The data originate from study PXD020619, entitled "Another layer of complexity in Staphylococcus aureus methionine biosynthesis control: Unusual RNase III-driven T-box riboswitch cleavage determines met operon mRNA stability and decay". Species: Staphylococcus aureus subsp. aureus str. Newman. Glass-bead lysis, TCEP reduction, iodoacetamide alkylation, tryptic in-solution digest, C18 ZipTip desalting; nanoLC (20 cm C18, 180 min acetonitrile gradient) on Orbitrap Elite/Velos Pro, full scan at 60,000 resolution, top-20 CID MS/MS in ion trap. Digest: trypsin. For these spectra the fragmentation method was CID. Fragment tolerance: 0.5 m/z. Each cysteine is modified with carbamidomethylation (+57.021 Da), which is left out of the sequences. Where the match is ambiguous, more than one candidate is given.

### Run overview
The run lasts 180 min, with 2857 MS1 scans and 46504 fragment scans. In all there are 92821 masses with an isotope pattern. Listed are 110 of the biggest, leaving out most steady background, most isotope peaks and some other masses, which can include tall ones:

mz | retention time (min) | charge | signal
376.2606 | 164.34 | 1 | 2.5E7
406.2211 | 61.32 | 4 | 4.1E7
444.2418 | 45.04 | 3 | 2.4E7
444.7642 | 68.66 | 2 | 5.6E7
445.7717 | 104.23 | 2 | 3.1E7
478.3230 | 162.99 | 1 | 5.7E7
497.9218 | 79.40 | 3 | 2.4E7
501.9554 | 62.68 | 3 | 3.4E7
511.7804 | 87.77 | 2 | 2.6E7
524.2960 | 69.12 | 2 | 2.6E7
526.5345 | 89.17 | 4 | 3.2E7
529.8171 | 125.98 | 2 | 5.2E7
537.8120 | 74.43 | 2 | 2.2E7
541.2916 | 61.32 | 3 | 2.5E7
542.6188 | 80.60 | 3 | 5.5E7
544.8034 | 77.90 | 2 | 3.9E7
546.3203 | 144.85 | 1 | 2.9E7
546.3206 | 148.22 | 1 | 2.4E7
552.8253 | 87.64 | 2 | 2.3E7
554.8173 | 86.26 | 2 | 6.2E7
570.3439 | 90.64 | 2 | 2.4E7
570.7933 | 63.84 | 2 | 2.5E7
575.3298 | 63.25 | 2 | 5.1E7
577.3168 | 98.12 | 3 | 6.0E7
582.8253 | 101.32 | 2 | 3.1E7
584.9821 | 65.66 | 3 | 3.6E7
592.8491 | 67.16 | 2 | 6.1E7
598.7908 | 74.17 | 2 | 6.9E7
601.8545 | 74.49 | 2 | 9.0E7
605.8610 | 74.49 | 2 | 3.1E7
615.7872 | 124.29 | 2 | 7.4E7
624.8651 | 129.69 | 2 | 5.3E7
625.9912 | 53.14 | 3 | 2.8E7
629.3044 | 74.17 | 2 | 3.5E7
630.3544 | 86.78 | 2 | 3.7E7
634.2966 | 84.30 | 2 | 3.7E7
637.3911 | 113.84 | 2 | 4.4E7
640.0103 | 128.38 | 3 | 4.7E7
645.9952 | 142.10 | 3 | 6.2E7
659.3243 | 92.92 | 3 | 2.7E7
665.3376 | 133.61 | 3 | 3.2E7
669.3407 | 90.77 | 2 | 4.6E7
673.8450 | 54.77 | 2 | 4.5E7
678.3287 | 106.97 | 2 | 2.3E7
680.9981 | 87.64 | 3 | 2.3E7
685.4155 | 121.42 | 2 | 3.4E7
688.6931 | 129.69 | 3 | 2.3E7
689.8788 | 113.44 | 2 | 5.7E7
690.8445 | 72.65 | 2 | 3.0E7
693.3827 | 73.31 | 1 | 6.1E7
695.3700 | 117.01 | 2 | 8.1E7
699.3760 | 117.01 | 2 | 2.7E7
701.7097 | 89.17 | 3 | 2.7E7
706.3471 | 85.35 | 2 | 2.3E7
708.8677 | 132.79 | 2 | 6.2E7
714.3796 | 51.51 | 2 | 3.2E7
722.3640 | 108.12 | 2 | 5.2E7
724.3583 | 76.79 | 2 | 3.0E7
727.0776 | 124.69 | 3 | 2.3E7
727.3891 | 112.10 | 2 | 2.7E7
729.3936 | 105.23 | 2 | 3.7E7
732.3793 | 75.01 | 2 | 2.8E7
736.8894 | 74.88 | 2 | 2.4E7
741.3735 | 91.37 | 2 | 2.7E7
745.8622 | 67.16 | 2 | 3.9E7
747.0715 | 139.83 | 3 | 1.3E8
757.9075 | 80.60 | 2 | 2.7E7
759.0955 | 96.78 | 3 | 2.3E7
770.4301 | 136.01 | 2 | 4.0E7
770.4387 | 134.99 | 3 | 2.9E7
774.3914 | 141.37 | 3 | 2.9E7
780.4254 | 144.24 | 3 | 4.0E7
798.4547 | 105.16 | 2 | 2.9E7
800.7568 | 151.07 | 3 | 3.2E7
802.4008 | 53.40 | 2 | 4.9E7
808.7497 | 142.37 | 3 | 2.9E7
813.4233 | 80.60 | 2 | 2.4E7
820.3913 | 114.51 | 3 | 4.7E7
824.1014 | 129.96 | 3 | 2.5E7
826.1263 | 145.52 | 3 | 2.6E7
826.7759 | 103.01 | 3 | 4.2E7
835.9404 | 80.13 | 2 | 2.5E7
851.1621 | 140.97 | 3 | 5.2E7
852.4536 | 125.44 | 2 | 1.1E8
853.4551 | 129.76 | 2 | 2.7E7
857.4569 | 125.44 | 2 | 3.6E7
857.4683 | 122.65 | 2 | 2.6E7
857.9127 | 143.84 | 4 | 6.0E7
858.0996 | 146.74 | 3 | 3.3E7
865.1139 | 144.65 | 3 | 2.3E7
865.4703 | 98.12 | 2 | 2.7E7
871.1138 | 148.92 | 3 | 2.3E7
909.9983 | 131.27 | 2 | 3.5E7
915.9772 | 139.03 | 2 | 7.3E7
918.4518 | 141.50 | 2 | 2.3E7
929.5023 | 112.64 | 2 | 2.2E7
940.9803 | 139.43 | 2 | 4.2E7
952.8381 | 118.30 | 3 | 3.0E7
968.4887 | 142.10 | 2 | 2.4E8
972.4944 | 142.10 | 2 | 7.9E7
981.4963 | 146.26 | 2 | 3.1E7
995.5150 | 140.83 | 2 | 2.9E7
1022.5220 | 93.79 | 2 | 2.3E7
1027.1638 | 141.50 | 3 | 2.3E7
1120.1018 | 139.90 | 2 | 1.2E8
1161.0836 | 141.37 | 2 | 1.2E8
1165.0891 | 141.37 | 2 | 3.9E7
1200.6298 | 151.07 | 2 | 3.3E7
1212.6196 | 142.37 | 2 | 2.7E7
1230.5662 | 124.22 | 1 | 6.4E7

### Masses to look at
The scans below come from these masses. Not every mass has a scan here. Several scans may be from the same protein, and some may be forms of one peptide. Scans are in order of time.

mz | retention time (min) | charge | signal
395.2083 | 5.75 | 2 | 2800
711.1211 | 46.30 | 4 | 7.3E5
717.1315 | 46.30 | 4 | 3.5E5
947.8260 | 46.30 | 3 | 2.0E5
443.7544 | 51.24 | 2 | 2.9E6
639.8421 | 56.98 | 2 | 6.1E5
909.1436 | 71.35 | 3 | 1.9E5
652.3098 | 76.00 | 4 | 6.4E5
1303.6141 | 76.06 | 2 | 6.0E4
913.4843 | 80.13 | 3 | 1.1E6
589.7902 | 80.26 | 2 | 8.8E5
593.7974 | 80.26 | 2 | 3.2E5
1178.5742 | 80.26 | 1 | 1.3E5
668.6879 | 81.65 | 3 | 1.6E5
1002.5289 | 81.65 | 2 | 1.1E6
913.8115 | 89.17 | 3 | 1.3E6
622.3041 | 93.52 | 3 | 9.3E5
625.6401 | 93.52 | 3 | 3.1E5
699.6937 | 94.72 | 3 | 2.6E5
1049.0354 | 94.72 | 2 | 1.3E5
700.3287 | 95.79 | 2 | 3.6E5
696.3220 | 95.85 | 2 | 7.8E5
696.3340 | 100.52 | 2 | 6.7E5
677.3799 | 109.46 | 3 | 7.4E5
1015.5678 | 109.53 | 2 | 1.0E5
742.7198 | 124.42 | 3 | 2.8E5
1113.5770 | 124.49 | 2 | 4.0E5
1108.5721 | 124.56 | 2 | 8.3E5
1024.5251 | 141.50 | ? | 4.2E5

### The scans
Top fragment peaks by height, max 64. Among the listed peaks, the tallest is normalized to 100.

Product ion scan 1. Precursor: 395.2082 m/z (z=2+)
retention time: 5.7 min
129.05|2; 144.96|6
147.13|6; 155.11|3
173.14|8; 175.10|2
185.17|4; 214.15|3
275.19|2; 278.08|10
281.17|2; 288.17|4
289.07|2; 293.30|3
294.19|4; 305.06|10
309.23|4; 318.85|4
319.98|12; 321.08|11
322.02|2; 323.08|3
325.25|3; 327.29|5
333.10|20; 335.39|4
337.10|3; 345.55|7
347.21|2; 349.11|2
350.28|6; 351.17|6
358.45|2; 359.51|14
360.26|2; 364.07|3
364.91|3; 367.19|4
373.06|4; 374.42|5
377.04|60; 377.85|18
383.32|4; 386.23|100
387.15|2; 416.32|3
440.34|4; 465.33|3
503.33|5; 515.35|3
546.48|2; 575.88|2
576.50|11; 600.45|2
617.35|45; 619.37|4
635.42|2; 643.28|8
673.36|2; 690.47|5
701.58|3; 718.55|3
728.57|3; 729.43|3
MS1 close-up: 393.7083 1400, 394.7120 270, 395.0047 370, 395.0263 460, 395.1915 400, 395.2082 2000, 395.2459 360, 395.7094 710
Fragment annotation:
y1	147.13
y2	275.19
y4	503.33
y5	617.35
b2	173.14
b4	416.32
b5	515.35
b6	643.28
b2-H2O	155.11
precursor-H2O^2	386.23
First choice: ATNEVQK (prob. 99%)
Source protein: Bifunctional autolysin (atl, P0C5Z8)

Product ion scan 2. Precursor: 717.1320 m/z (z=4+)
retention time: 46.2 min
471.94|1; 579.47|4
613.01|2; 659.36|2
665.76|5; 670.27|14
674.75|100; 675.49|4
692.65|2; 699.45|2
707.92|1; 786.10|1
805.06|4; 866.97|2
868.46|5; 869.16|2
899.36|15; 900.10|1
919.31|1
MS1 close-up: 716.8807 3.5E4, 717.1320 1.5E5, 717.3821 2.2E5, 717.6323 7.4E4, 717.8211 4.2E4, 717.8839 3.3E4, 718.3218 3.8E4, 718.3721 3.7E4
Fragment annotation:
y13^2	670.27
y17^2	868.46
y17^3	579.47
y18^3	613.01
y24^3	805.06
y26^3	899.36
y20-H2O^3 or y20-NH3^3	674.75
First choice: VAPWGTQSTTTPTTPSK[Label:13C(6)15N(2)]PTTPSK[Label:13C(6)15N(2)]PSTGK[Label:13C(6)15N(2)] (prob. 40%)
Source protein: a variant or close relative of Bifunctional autolysin (atl, P0C5Z8), if the peptide is right

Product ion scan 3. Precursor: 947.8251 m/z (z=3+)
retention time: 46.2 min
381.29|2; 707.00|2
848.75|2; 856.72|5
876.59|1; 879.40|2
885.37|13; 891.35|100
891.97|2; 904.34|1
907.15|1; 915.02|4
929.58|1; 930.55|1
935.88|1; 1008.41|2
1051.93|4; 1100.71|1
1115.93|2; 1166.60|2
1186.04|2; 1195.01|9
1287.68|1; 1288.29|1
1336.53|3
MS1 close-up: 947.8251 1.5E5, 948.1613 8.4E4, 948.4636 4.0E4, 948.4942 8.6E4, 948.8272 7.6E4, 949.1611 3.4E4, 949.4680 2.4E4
Fragment annotation:
y17^2	856.72
y20^2	1008.41
y21^2	1051.93
y23^2	1166.60
y24^2	1195.01
y26^2	1336.53
y26^3	891.35
y27^3	915.02
y9-NH3 or y26-H2O^3	885.37
First choice: VAPWGTQSTTTPTTPSKPTTPSKPSTGK (prob. 90%)
Source protein: a variant or close relative of Bifunctional autolysin (atl, P0C5Z8)

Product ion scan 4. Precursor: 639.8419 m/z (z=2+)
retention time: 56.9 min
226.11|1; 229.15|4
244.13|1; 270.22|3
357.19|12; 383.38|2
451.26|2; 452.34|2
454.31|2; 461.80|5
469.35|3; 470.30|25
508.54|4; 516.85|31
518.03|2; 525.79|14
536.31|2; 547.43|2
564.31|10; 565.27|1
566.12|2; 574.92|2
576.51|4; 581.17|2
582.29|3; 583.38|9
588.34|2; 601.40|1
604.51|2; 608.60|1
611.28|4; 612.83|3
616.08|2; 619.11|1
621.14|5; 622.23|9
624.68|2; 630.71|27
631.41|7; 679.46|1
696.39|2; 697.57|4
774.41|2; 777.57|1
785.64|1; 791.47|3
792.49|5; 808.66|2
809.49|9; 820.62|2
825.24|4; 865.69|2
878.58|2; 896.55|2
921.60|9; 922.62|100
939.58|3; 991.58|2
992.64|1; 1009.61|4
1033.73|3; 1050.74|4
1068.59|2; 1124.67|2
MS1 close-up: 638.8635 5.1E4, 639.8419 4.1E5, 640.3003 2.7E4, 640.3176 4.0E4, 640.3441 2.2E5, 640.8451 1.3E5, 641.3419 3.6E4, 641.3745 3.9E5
Fragment annotation:
y2	270.22
y4	470.30
y5	583.38
y6	697.57
y8	922.62
y8^2	461.80
y9	1050.74
y9^2	525.79
b2	229.15
b3	357.19
b5	582.29
b7	809.49
b9	1009.61
b10	1124.67
y9-H2O^2	516.85
b5-H2O	564.31
b7-H2O	791.47
b7-NH3	792.49
precursor-H2O^2	630.71
First choice: LDQPQNISIDK[Label:13C(6)15N(2)] (prob. 99%)
Source protein: Bifunctional autolysin (atl, P0C5Z8)

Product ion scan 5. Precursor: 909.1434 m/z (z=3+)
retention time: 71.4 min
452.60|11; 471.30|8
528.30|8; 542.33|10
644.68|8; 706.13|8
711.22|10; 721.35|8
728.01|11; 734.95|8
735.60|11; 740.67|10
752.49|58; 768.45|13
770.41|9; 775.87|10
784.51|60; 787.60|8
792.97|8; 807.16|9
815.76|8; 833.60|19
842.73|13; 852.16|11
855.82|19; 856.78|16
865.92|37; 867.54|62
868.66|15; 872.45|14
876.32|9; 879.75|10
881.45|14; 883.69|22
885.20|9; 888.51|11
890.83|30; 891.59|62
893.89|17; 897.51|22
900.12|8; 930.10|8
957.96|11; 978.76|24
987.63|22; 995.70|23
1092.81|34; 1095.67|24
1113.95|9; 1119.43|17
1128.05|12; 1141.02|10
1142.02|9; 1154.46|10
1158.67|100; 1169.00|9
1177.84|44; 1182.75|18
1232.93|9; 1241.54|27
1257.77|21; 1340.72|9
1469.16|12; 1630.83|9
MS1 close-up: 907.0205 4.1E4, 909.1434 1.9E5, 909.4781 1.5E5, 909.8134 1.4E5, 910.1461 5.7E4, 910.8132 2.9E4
Fragment annotation:
y4	471.30
y7	752.49
y8	867.54
y9	995.70
y10	1158.67
y11	1257.77
y15	1630.83
y16^2	872.45
y20^2	1092.81
y23^3	842.73
b5	542.33
b10	1095.67
b11	1182.75
b13	1340.72
b15^2	784.51
b16^2	865.92
b18^2	987.63
b21^2	1128.05
b22^2	1177.84
y15-H2O^2	807.16
b18-H2O^2	978.76
b23-H2O^2	1232.93
b14^2 or y13-H2O^2	734.95
y8+i	868.66
First choice: AEVKNPTQNISGTQVYQDPAIVQPK (prob. 99%)
Source protein: Bifunctional autolysin (atl, P0C5Z8)

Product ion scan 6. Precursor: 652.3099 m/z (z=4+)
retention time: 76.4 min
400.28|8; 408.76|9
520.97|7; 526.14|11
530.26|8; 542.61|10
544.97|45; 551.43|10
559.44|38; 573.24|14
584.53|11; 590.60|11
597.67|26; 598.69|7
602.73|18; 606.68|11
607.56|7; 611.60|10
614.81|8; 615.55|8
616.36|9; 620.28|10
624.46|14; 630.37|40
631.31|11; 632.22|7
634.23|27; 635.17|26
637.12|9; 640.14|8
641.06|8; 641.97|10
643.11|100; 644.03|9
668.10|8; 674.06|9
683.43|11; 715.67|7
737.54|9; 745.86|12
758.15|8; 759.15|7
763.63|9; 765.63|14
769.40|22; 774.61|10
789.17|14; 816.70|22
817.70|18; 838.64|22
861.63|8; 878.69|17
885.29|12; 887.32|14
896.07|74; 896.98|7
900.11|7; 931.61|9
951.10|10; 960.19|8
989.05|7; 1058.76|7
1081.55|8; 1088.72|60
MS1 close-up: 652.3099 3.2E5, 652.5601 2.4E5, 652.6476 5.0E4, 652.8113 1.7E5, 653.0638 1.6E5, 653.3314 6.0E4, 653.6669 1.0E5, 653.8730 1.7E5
Fragment annotation:
y5	559.44
y6	630.37
y7	816.70
y8	931.61
b8	861.63
b14^2	789.17
b15^2	838.64
b16^2	896.07
b17^2	989.05
b19^2	1081.55
y6+i	631.31
First choice: WNPAHPGTHQYATDVDWANINAK (prob. 99%)
Source protein: Bifunctional autolysin (atl, P0C5Z8)

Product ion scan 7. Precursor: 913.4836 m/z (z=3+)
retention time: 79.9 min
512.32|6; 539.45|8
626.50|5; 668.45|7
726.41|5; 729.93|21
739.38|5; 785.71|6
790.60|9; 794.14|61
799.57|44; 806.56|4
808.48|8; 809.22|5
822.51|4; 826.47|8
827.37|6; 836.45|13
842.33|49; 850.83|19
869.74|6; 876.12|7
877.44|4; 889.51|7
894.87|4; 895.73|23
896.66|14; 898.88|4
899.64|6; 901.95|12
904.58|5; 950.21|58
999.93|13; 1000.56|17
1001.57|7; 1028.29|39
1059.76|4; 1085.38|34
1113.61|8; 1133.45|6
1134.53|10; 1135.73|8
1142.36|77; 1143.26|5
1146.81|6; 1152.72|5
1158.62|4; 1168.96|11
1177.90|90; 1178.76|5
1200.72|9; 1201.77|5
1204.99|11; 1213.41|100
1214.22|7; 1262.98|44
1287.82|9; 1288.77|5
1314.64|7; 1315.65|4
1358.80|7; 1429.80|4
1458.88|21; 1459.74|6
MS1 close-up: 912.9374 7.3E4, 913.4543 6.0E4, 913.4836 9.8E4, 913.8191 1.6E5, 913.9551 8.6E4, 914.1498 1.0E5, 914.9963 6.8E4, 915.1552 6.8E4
Fragment annotation:
y6	726.41
y7	889.51
y13	1458.88
y13^2	729.93
y14^2	794.14
y15^2	850.83
y17^2	950.21
y18^2	999.93
y19^2	1028.29
y20^2	1085.38
y21^2	1142.36
y22^2	1177.90
y23^2	1213.41
y24^2	1262.98
y24^3	842.33
b12	1152.72
b9-H2O	822.51
b12-H2O	1134.53
b25-H2O^2	1287.82
y24-H2O^3 or y24-NH3^3	836.45
y22-H2O^2 or y22-NH3^2	1168.96
y13+i	1459.74
First choice: LTVAANNGVAQIKPTNSGLYTTVYDK (prob. 99%)
Source protein: Bifunctional autolysin (atl, P0C5Z8)

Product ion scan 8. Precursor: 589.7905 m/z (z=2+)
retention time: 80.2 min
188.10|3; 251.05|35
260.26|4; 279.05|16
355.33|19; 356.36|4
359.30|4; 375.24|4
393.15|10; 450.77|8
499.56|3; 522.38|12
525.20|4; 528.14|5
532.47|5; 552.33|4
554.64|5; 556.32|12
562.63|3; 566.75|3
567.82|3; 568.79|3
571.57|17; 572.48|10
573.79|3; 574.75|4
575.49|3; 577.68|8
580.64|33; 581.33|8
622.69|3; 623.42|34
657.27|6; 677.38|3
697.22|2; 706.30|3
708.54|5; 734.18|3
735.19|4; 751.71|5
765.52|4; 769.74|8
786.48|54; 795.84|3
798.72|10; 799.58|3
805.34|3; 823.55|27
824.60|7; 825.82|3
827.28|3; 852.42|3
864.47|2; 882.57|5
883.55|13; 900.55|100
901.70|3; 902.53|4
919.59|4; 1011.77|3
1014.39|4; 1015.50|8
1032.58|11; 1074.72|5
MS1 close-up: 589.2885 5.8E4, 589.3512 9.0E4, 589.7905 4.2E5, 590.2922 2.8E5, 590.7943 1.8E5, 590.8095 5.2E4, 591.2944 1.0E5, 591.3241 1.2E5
Fragment annotation:
y2	260.26
y3	359.30
y4	522.38
y5	623.42
y6	786.48
y7	900.55
y7^2	450.77
b2	279.05
b3	393.15
b4	556.32
b5	657.27
b8	1032.58
y7-H2O	882.57
y7-NH3	883.55
b3-H2O	375.24
b8-NH3	1015.50
a2	251.05
precursor-H2O^2	580.64
y7+i	901.70
First choice: DYNYTYVIK (prob. 99%)
Source protein: Bifunctional autolysin (atl, P0C5Z8)

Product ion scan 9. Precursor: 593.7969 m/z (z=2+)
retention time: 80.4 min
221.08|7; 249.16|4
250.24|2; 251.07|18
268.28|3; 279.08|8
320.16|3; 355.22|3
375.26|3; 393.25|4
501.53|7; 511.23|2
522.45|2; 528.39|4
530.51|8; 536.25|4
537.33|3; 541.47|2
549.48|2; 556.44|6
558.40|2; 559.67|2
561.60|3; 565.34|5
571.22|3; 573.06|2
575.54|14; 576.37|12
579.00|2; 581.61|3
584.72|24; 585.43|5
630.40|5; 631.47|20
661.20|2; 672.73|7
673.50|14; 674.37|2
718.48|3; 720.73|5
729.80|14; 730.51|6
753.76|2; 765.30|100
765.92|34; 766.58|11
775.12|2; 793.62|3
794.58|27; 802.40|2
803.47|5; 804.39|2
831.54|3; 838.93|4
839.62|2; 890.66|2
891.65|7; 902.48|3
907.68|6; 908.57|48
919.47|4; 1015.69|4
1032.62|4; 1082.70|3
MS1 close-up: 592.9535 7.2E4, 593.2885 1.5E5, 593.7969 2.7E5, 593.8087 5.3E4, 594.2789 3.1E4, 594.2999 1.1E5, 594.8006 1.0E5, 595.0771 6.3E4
Against scan 8, the neutral mass is about 8.01 Da heavier. The peaks in common include that scan's b2, b3, b4 and b8. Moved by the same mass: that scan's y2 to 268.28, y4 to 530.51, y5 to 631.47, y6 to 794.58, y7 to 908.57.
Fragment annotation:
y2	268.28
y4	530.51
y5	631.47
y6	794.58
y7	908.57
b2	279.08
b3	393.25
b4	556.44
b7	919.47
b8	1032.62
y7-H2O	890.66
b3-H2O	375.26
b6-H2O	802.40
b6-NH3	803.47
b7-NH3	902.48
a2	251.07
precursor-H2O^2	584.72
b6-NH3+i	804.39
First choice: DYNYTYVIK[Label:13C(6)15N(2)] (prob. 99%)
Source protein: Bifunctional autolysin (atl, P0C5Z8)

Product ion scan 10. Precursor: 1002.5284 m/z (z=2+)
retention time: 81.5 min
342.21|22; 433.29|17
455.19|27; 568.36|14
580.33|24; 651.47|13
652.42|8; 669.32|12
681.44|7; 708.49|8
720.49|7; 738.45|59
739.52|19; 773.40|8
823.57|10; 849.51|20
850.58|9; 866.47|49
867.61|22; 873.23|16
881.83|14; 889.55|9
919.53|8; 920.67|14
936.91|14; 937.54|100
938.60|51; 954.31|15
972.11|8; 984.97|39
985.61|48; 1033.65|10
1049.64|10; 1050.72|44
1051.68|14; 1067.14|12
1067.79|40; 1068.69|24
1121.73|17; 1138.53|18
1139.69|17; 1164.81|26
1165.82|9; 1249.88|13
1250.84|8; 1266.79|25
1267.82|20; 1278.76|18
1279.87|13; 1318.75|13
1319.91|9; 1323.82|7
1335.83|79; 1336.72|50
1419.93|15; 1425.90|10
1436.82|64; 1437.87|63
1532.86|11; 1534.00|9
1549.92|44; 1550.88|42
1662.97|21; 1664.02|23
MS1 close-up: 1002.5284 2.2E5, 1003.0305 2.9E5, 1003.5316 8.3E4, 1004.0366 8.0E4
Fragment annotation:
y4	433.29
y5	580.33
y6	681.44
y7	738.45
y8	866.47
y9	937.54
y10	1050.72
y11	1164.81
y12	1278.76
y13	1335.83
y14	1436.82
y15	1549.92
y16	1662.97
y17^2	881.83
b3	342.21
b4	455.19
b5	568.36
b6	669.32
b10	1067.79
b11	1138.53
b12	1266.79
b13	1323.82
y7-H2O	720.49
y8-NH3	849.51
y9-H2O	919.53
y10-NH3	1033.65
y13-NH3	1318.75
y15-NH3	1532.86
b6-H2O	651.47
b7-H2O	708.49
b8-NH3	823.57
b10-H2O	1049.64
b11-NH3	1121.73
b12-NH3	1249.88
y7+i	739.52
y8-NH3+i	850.58
y8+i	867.61
y9+i	938.60
y10+i	1051.68
b10+i	1068.69
b11+i	1139.69
y11+i	1165.82
b12-NH3+i	1250.84
b12+i	1267.82
y12+i	1279.87
y13-NH3+i	1319.91
y13+i	1336.72
y14+i	1437.87
y15-NH3+i	1534.00
y15+i	1550.88
y16+i	1664.02
First choice: NQVILTGNNIAQGTFNATK (prob. 99%)
Source protein: Bifunctional autolysin (atl, P0C5Z8)

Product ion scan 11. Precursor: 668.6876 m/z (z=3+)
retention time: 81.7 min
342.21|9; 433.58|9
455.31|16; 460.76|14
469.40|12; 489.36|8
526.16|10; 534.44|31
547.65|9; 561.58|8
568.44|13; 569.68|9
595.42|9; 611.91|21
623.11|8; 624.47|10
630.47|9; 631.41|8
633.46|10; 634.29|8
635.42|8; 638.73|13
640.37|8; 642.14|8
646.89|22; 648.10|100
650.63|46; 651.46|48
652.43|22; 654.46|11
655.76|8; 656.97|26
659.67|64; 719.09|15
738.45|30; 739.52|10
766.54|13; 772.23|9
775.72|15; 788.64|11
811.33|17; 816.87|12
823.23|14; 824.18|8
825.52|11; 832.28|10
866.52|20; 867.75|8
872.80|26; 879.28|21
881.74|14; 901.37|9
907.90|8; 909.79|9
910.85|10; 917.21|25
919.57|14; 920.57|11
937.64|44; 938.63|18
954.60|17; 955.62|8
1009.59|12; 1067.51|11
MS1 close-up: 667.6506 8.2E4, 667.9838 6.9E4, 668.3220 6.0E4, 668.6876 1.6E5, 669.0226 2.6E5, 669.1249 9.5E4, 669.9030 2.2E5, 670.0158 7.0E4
The same neutral mass as scan 10, in a different charge state and at about the same time. Recurring here: that scan's b3, b4, b5, y7, y8, y9 and y17^2.
Fragment annotation:
y7	738.45
y8	866.52
y9	937.64
y14^2	719.09
y15^2	775.72
y16^2	832.28
y17^2	881.74
b3	342.21
b4	455.31
b5	568.44
b9	954.60
b10^2	534.44
b17^2	879.28
b6-H2O	651.46
y7+i	739.52
y9+i	938.63
b9+i	955.62
First choice: NQVILTGNNIAQGTFNATK (prob. 99%)
Source protein: Bifunctional autolysin (atl, P0C5Z8)

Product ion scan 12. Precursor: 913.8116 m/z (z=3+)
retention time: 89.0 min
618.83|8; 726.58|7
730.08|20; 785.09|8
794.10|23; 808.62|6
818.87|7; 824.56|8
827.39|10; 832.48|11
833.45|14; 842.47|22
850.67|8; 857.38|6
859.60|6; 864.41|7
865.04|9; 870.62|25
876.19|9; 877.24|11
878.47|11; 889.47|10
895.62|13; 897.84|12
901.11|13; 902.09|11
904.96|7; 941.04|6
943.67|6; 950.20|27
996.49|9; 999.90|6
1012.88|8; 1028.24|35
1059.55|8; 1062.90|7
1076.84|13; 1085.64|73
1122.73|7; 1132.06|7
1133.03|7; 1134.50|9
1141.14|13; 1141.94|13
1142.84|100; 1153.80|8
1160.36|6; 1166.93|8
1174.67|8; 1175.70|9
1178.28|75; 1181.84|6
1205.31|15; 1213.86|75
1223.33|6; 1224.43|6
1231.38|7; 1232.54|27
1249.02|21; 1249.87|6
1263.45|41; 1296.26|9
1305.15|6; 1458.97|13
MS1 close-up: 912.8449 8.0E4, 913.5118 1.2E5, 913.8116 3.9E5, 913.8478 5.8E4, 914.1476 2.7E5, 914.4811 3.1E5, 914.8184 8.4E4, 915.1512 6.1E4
Against scan 7, this peptide measures about 0.98 Da heavier. Recurring here: that scan's y15^2, y17^2, y19^2, y20^2, y21^2, y22^2, y23^2 and y24^2.
Fragment annotation:
y7	889.47
y9	1059.55
y13^2	730.08
y14^2	794.10
y15^2	850.67
y17^2	950.20
y19^2	1028.24
y20^2	1085.64
y21^2	1142.84
y22^2	1178.28
y23^2	1213.86
y24^2	1263.45
y25^3	876.19
b12	1153.80
First choice: LTVAANN[Deamidated]GVAQIKPTNSGLYTTVYDK (prob. 90%)
Source protein: Bifunctional autolysin (atl, P0C5Z8)

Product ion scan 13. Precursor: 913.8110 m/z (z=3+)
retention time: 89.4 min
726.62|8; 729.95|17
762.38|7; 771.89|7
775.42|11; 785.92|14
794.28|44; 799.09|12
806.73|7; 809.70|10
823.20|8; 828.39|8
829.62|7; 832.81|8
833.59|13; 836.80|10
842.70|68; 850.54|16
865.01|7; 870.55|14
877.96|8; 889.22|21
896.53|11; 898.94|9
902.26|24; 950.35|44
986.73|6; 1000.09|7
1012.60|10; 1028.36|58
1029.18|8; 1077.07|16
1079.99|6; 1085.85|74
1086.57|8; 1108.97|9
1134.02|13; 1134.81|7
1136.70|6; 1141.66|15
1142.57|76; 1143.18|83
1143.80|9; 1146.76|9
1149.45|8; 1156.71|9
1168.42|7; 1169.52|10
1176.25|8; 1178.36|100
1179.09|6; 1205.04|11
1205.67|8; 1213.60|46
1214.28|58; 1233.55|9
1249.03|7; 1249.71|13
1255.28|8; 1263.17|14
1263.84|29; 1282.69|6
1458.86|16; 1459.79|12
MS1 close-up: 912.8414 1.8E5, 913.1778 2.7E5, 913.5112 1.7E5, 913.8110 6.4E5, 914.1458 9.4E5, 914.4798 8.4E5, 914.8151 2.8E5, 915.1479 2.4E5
The same precursor as scan 12 and at about the same time. The peaks in common include that scan's y15^2, y17^2, y19^2, y20^2, y21^2, y22^2, y23^2 and y24^2.
Fragment annotation:
y10	1146.76
y13	1458.86
y13^2	729.95
y14^2	794.28
y15^2	850.54
y17^2	950.35
y19^2	1028.36
y20^2	1085.85
y21^2	1142.57
y21^3	762.38
y22^2	1178.36
y23^2	1213.60
y23^3	809.70
y24^2	1263.17
y24^3	842.70
b22^2	1108.97
b12-NH3	1136.70
y13+i	1459.79
First choice: LTVAANN[Deamidated]GVAQIKPTNSGLYTTVYDK (prob. 50%); else LTVAANNGVAQIKPTN[Deamidated]SGLYTTVYDK (prob. 25%); else LTVAANNGVAQ[Deamidated]IKPTNSGLYTTVYDK (prob. 15%)
Source protein: Bifunctional autolysin (atl, P0C5Z8)

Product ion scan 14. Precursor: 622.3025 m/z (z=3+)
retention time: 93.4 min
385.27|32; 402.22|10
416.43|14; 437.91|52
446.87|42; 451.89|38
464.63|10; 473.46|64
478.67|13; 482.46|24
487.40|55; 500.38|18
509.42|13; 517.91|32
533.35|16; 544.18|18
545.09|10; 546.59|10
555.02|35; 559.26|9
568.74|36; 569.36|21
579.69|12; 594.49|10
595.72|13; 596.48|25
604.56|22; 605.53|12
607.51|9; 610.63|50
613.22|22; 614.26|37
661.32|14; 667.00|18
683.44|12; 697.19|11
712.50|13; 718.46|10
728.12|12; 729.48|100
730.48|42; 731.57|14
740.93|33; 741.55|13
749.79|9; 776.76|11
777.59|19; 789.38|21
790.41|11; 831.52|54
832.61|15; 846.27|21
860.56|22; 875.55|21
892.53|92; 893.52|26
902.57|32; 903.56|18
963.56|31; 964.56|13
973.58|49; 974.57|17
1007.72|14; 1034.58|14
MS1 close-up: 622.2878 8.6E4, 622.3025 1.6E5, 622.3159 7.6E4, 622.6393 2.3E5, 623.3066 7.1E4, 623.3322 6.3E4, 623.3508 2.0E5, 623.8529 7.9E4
Fragment annotation:
y3	385.27
y4	500.38
y6	729.48
y7	892.53
y7^2	446.87
y8	963.56
y9	1034.58
y9^2	517.91
b5	661.32
b6	718.46
b7	831.52
b7^2	416.43
b8	902.57
b8^2	451.89
b9	973.58
b9^2	487.40
b12^2	683.44
b13^2	740.93
b14^2	789.38
b15^2	846.27
y8^2 or y4-H2O	482.46
y6+i	730.48
b7+i	832.61
y7+i	893.52
b8+i	903.56
y8+i	964.56
b9+i	974.57
First choice: YHNVFGIAAYDNDPLR (prob. 99%)
Source protein: Bifunctional autolysin (atl, P0C5Z8)

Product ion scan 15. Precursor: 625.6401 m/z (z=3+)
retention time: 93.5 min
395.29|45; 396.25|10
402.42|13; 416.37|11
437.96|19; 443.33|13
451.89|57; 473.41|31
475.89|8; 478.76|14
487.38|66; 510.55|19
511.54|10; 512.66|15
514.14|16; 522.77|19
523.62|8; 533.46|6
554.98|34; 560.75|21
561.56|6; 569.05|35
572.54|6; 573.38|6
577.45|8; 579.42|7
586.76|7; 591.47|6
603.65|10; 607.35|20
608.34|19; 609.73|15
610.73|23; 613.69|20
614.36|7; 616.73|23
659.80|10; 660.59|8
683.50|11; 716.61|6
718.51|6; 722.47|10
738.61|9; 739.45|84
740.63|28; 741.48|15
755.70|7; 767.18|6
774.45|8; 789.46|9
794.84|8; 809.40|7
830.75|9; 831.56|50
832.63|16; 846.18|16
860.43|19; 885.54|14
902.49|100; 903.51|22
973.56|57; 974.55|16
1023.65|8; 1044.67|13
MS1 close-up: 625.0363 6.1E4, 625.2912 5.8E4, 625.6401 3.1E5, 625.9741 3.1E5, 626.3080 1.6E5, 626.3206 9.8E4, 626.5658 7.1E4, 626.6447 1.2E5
Relative to scan 14, this peptide measures about 10.01 Da heavier. Shared peaks include that scan's b6, b7, b7^2, b8^2, b12^2, b14^2 and b15^2. Shifted by that mass, divided by the ion's charge: scan 14's y3 to 395.29, y6 to 739.45, y9 to 1044.67, y9^2 to 522.77.
Fragment annotation:
y3	395.29
y6	739.45
y9	1044.67
y9^2	522.77
y10^2	579.42
b6	718.51
b7	831.56
b7^2	416.37
b8^2	451.89
b10^2	569.05
b12^2	683.50
b14^2	789.46
b15^2	846.18
y5-NH3	607.35
y8^2 or b9^2	487.38
b8-NH3 or y7-NH3	885.54
y7 or b8	902.49
y8 or b9	973.56
y3+i	396.25
y6+i	740.63
b7+i	832.63
First choice: YHNVFGIAAYDNDPLR[Label:13C(6)15N(4)] (prob. 99%)
Source protein: Bifunctional autolysin (atl, P0C5Z8)

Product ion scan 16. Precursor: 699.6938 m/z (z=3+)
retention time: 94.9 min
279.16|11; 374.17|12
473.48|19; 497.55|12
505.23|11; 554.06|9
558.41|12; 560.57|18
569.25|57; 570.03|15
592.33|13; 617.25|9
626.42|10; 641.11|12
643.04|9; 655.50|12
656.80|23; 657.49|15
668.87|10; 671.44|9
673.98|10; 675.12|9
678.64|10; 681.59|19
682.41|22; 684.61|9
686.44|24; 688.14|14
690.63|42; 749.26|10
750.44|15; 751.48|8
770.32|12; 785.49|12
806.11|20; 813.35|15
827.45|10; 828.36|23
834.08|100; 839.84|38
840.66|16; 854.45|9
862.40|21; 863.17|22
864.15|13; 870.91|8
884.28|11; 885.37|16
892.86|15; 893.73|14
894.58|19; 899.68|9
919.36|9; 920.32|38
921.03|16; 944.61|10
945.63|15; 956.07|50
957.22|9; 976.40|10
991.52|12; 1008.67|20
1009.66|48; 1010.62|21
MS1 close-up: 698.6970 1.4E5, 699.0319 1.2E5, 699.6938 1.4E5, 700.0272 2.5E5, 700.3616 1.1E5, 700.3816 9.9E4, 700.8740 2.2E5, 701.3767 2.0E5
Fragment annotation:
y3	374.17
y5	558.41
y6	686.44
y7	785.49
b7	854.45
b10^2	592.33
b11^2	656.80
b13^2	770.32
b14^2	806.11
b15^2	862.40
b16^2	919.36
First choice: SCLNHIESLEEVQALNLK (prob. 90%)
Source protein: Tyrosine-protein phosphatase (D7S40_06110, A0A641A8Q6)

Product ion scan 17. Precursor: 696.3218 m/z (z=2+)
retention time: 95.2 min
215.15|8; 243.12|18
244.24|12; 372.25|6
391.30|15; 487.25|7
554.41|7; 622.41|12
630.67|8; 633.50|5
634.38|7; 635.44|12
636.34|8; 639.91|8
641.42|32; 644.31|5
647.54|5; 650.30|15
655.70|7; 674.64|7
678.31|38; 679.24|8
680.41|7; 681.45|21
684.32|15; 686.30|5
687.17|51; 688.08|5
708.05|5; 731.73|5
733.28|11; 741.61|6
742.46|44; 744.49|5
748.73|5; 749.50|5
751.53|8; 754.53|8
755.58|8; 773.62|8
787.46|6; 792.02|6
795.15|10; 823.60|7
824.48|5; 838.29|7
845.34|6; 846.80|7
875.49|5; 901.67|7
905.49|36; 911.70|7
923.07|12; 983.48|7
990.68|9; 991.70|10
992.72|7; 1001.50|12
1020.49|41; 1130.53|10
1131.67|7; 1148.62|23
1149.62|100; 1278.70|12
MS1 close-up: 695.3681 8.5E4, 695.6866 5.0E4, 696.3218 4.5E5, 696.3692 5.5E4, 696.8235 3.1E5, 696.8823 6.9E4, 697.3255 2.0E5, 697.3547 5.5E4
Fragment annotation:
y2	244.24
y3	391.30
y4	554.41
y5	641.42
y6	742.46
y7	905.49
y8	1020.49
y9	1149.62
y10	1278.70
y10^2	639.91
b2	243.12
b3	372.25
b4	487.25
b5	650.30
b6	751.53
b7	838.29
b8	1001.50
b9	1148.62
b6-H2O	733.28
b8-H2O	983.48
b9-H2O	1130.53
a2	215.15
precursor-H2O^2	687.17
First choice: IEEDYTSYFPK (prob. 99%)
Source protein: Bifunctional autolysin (atl, P0C5Z8)

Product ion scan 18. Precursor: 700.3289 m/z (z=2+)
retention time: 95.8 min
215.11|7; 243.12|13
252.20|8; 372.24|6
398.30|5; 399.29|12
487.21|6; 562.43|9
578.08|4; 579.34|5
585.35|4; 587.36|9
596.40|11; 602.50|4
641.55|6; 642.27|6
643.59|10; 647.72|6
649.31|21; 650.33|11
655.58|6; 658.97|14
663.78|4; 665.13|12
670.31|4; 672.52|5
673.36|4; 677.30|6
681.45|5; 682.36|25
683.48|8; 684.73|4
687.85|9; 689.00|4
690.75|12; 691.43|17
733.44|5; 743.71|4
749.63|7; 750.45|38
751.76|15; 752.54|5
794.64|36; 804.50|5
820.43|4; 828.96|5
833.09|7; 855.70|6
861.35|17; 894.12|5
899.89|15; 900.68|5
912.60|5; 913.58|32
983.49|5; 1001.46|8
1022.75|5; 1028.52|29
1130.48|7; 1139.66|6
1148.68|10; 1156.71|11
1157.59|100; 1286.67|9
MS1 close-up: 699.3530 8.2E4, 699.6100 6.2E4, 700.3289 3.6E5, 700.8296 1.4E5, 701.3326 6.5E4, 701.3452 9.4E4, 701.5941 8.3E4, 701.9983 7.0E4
Against scan 17, the neutral mass is about 8.01 Da heavier. The peaks in common include that scan's b2, b3, b4, b8 and b9. Moved by the same mass: scan 17's y2 to 252.20, y3 to 399.29, y4 to 562.43, y5 to 649.31, y6 to 750.45.
Fragment annotation:
y2	252.20
y3	399.29
y4	562.43
y5	649.31
y6	750.45
y7	913.58
y8	1028.52
y9	1157.59
y9^2	579.34
y10	1286.67
b2	243.12
b3	372.24
b4	487.21
b8	1001.46
b9	1148.68
y9-H2O	1139.66
b7-H2O	820.43
b8-H2O	983.49
b9-H2O	1130.48
a2	215.11
precursor-H2O^2	691.43
First choice: IEEDYTSYFPK[Label:13C(6)15N(2)] (prob. 99%)
Source protein: Bifunctional autolysin (atl, P0C5Z8)

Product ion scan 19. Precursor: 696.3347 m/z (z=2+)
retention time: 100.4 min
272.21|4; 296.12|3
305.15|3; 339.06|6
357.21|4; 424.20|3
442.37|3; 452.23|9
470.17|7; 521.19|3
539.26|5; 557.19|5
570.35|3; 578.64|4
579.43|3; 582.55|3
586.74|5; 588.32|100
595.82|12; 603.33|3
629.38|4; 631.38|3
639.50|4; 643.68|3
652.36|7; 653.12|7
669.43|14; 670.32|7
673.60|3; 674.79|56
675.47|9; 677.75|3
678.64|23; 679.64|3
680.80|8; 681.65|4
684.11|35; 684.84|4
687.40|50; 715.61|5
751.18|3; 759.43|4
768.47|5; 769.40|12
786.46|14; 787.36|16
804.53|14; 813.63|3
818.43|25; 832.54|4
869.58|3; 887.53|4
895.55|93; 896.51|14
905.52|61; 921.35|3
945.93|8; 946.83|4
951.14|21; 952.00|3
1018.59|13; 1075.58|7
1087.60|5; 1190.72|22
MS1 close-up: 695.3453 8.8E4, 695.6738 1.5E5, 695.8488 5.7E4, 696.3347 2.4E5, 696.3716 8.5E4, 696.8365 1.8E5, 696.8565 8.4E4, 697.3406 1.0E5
Fragment annotation:
y3	305.15
y5	588.32
y7	818.43
y8	905.52
y9	1018.59
y10	1075.58
y11	1190.72
y11^2	595.82
b8	804.53
b10	1087.60
y5-H2O	570.35
y6-H2O	669.43
y8-H2O	887.53
b4-NH3	357.21
b5-NH3	470.17
b6-NH3	557.19
b8-H2O	786.46
b8-NH3	787.36
First choice: SNN[Deamidated]GLSMVPWGTK (prob. 98%)
Source protein: Bifunctional autolysin (atl, P0C5Z8)

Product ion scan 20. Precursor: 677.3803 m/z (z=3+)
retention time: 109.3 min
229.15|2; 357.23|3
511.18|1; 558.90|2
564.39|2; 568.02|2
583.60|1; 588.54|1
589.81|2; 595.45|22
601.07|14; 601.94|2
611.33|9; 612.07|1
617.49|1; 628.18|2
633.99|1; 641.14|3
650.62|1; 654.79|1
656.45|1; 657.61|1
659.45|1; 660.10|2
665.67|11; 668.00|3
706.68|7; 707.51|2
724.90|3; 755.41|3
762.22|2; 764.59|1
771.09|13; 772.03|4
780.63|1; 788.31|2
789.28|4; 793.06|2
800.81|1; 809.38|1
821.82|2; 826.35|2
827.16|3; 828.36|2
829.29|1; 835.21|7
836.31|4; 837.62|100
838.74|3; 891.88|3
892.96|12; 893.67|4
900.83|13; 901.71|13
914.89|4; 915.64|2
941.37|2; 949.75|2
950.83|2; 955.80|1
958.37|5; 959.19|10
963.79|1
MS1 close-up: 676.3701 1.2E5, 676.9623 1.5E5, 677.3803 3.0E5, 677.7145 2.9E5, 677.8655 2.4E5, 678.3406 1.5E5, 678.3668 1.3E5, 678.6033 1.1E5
Compared with scan 4, the neutral mass is about 751.45 Da heavier. Recurring here: that scan's b3. Shifted by that mass, divided by the ion's charge: scan 4's y8^2 to 837.62 (y14^2 here), y9^2 to 901.71 (y15^2 here).
Fragment annotation:
y10^2	611.33
y11^2	668.00
y12^2	724.90
y13^2	789.28
y14^2	837.62
y15^2	901.71
y16^2	959.19
b3	357.23
y15-H2O^3	595.45
b5-H2O	564.39
y15-NH3^2 or y15-H2O^2	892.96
First choice: LDQPQNISIDK[Label:13C(6)15N(2)]INQFLK[Label:13C(6)15N(2)] (prob. 99%)
Source protein: Bifunctional autolysin (atl, P0C5Z8)

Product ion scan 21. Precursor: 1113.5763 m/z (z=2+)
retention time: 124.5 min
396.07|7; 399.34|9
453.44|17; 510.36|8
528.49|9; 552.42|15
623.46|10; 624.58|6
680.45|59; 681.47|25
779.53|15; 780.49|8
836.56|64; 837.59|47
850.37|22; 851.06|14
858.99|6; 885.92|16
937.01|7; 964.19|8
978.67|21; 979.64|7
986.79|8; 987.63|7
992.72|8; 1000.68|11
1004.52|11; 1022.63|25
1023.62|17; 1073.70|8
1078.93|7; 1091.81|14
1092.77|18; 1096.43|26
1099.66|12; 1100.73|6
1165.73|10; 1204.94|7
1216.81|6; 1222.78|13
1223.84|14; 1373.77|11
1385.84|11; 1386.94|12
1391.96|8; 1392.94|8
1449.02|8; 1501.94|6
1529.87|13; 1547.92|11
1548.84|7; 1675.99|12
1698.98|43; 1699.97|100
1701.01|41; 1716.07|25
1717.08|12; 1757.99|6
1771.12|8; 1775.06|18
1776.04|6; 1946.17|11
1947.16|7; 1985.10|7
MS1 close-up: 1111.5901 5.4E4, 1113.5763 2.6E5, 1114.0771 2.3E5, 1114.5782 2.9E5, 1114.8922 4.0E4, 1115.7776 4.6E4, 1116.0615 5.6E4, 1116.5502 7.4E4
Fragment annotation:
y4	453.44
y5	552.42
y6	623.46
y7	680.45
y8	779.53
y9	836.56
y10	1022.63
y12	1222.78
y13	1385.84
y16	1698.98
y16^2	850.37
y19^2	1000.68
b5	528.49
b9	1004.52
b5-H2O	510.36
b10-H2O	1099.66
y7+i	681.47
y8+i	780.49
y10+i	1023.62
b10-H2O+i	1100.73
y13+i	1386.94
First choice: IIETAPTDYLSWGVGAVGNPR[Label:13C(6)15N(4)] (prob. 99%)
Source protein: Bifunctional autolysin (atl, P0C5Z8)

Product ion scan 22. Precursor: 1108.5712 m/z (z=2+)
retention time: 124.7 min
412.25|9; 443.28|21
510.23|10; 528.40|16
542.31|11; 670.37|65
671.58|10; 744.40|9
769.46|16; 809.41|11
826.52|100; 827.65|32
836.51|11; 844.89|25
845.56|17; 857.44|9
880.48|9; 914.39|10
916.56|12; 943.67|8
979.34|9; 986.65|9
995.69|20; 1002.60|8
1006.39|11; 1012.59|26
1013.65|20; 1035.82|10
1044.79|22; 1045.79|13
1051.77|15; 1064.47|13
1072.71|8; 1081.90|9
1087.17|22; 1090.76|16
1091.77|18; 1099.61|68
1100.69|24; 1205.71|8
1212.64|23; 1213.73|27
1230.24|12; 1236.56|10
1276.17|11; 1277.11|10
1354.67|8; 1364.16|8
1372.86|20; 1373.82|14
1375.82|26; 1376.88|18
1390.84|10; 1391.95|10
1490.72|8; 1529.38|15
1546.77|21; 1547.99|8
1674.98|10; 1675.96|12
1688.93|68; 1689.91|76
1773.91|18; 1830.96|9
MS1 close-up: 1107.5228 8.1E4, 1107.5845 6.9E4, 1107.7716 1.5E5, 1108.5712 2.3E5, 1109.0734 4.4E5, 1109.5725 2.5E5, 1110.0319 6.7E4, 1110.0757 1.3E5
Relative to scan 21, the neutral mass is about 10.01 Da lighter. Shared peaks include scan 21's b5. Moved by the same mass: scan 21's y4 to 443.28, y5 to 542.31, y7 to 670.37, y8 to 769.46, y9 to 826.52.
Fragment annotation:
y4	443.28
y5	542.31
y7	670.37
y8	769.46
y9	826.52
y10	1012.59
y12	1212.64
y13	1375.82
y14	1490.72
y16	1688.93
y16^2	844.89
y17^2	880.48
y19^2	995.69
b5	528.40
b12	1390.84
b14	1546.77
b16	1674.98
b17	1773.91
b18	1830.96
y9-NH3	809.41
y19-H2O^2 or b9-H2O	986.65
y9+i	827.65
y10+i	1013.65
y13+i	1376.88
b12+i	1391.95
b16+i	1675.96
y16+i	1689.91
First choice: IIETAPTDYLSWGVGAVGNPR (prob. 99%)
Source protein: Bifunctional autolysin (atl, P0C5Z8)

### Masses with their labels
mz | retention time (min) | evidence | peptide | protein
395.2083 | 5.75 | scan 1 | ATNEVQK | atl
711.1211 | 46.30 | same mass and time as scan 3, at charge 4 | VAPWGTQSTTTPTTPSKPTTPSKPSTGK | a variant or close relative of atl
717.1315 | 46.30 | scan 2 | VAPWGTQSTTTPTTPSK[Label:13C(6)15N(2)]PTTPSK[Label:13C(6)15N(2)]PSTGK[Label:13C(6)15N(2)] (only a guess) | a variant or close relative of atl, if the peptide is right
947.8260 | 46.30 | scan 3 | VAPWGTQSTTTPTTPSKPTTPSKPSTGK | a variant or close relative of atl
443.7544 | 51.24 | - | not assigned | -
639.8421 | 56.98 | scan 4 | LDQPQNISIDK[Label:13C(6)15N(2)] | atl
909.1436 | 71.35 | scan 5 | AEVKNPTQNISGTQVYQDPAIVQPK | atl
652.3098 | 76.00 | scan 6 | WNPAHPGTHQYATDVDWANINAK | atl
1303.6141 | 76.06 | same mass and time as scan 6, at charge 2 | WNPAHPGTHQYATDVDWANINAK | atl
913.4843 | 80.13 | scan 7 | LTVAANNGVAQIKPTNSGLYTTVYDK | atl
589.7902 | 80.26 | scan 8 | DYNYTYVIK | atl
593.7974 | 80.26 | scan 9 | DYNYTYVIK[Label:13C(6)15N(2)] | atl
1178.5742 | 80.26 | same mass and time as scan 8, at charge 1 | DYNYTYVIK | atl
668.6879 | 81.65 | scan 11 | NQVILTGNNIAQGTFNATK | atl
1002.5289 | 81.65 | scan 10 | NQVILTGNNIAQGTFNATK | atl
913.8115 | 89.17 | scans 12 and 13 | LTVAANN[Deamidated]GVAQIKPTNSGLYTTVYDK | atl
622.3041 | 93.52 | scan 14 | YHNVFGIAAYDNDPLR | atl
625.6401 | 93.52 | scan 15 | YHNVFGIAAYDNDPLR[Label:13C(6)15N(4)] | atl
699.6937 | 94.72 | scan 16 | SCLNHIESLEEVQALNLK | Tyrosine-protein phosphatase (A0A641A8Q6)
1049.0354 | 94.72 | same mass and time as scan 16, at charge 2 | SCLNHIESLEEVQALNLK | Tyrosine-protein phosphatase (A0A641A8Q6)
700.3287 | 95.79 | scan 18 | IEEDYTSYFPK[Label:13C(6)15N(2)] | atl
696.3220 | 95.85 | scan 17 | IEEDYTSYFPK | atl
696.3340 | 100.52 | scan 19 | SNN[Deamidated]GLSMVPWGTK | atl
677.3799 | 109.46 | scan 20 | LDQPQNISIDK[Label:13C(6)15N(2)]INQFLK[Label:13C(6)15N(2)] | atl
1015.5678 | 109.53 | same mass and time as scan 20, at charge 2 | LDQPQNISIDK[Label:13C(6)15N(2)]INQFLK[Label:13C(6)15N(2)] | atl
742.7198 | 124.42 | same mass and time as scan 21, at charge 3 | IIETAPTDYLSWGVGAVGNPR[Label:13C(6)15N(4)] | atl
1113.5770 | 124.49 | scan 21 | IIETAPTDYLSWGVGAVGNPR[Label:13C(6)15N(4)] | atl
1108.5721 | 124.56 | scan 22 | IIETAPTDYLSWGVGAVGNPR | atl
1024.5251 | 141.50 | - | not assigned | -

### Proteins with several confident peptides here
- Scans 1, 3, 4, 5, 6, 7, 8, 9, 10, 11, 12, 13, 14, 15, 17, 18, 19, 20, 21 and 22: 13 peptides of Bifunctional autolysin (atl, P0C5Z8) or of its close relatives. Scan 2 may belong here too.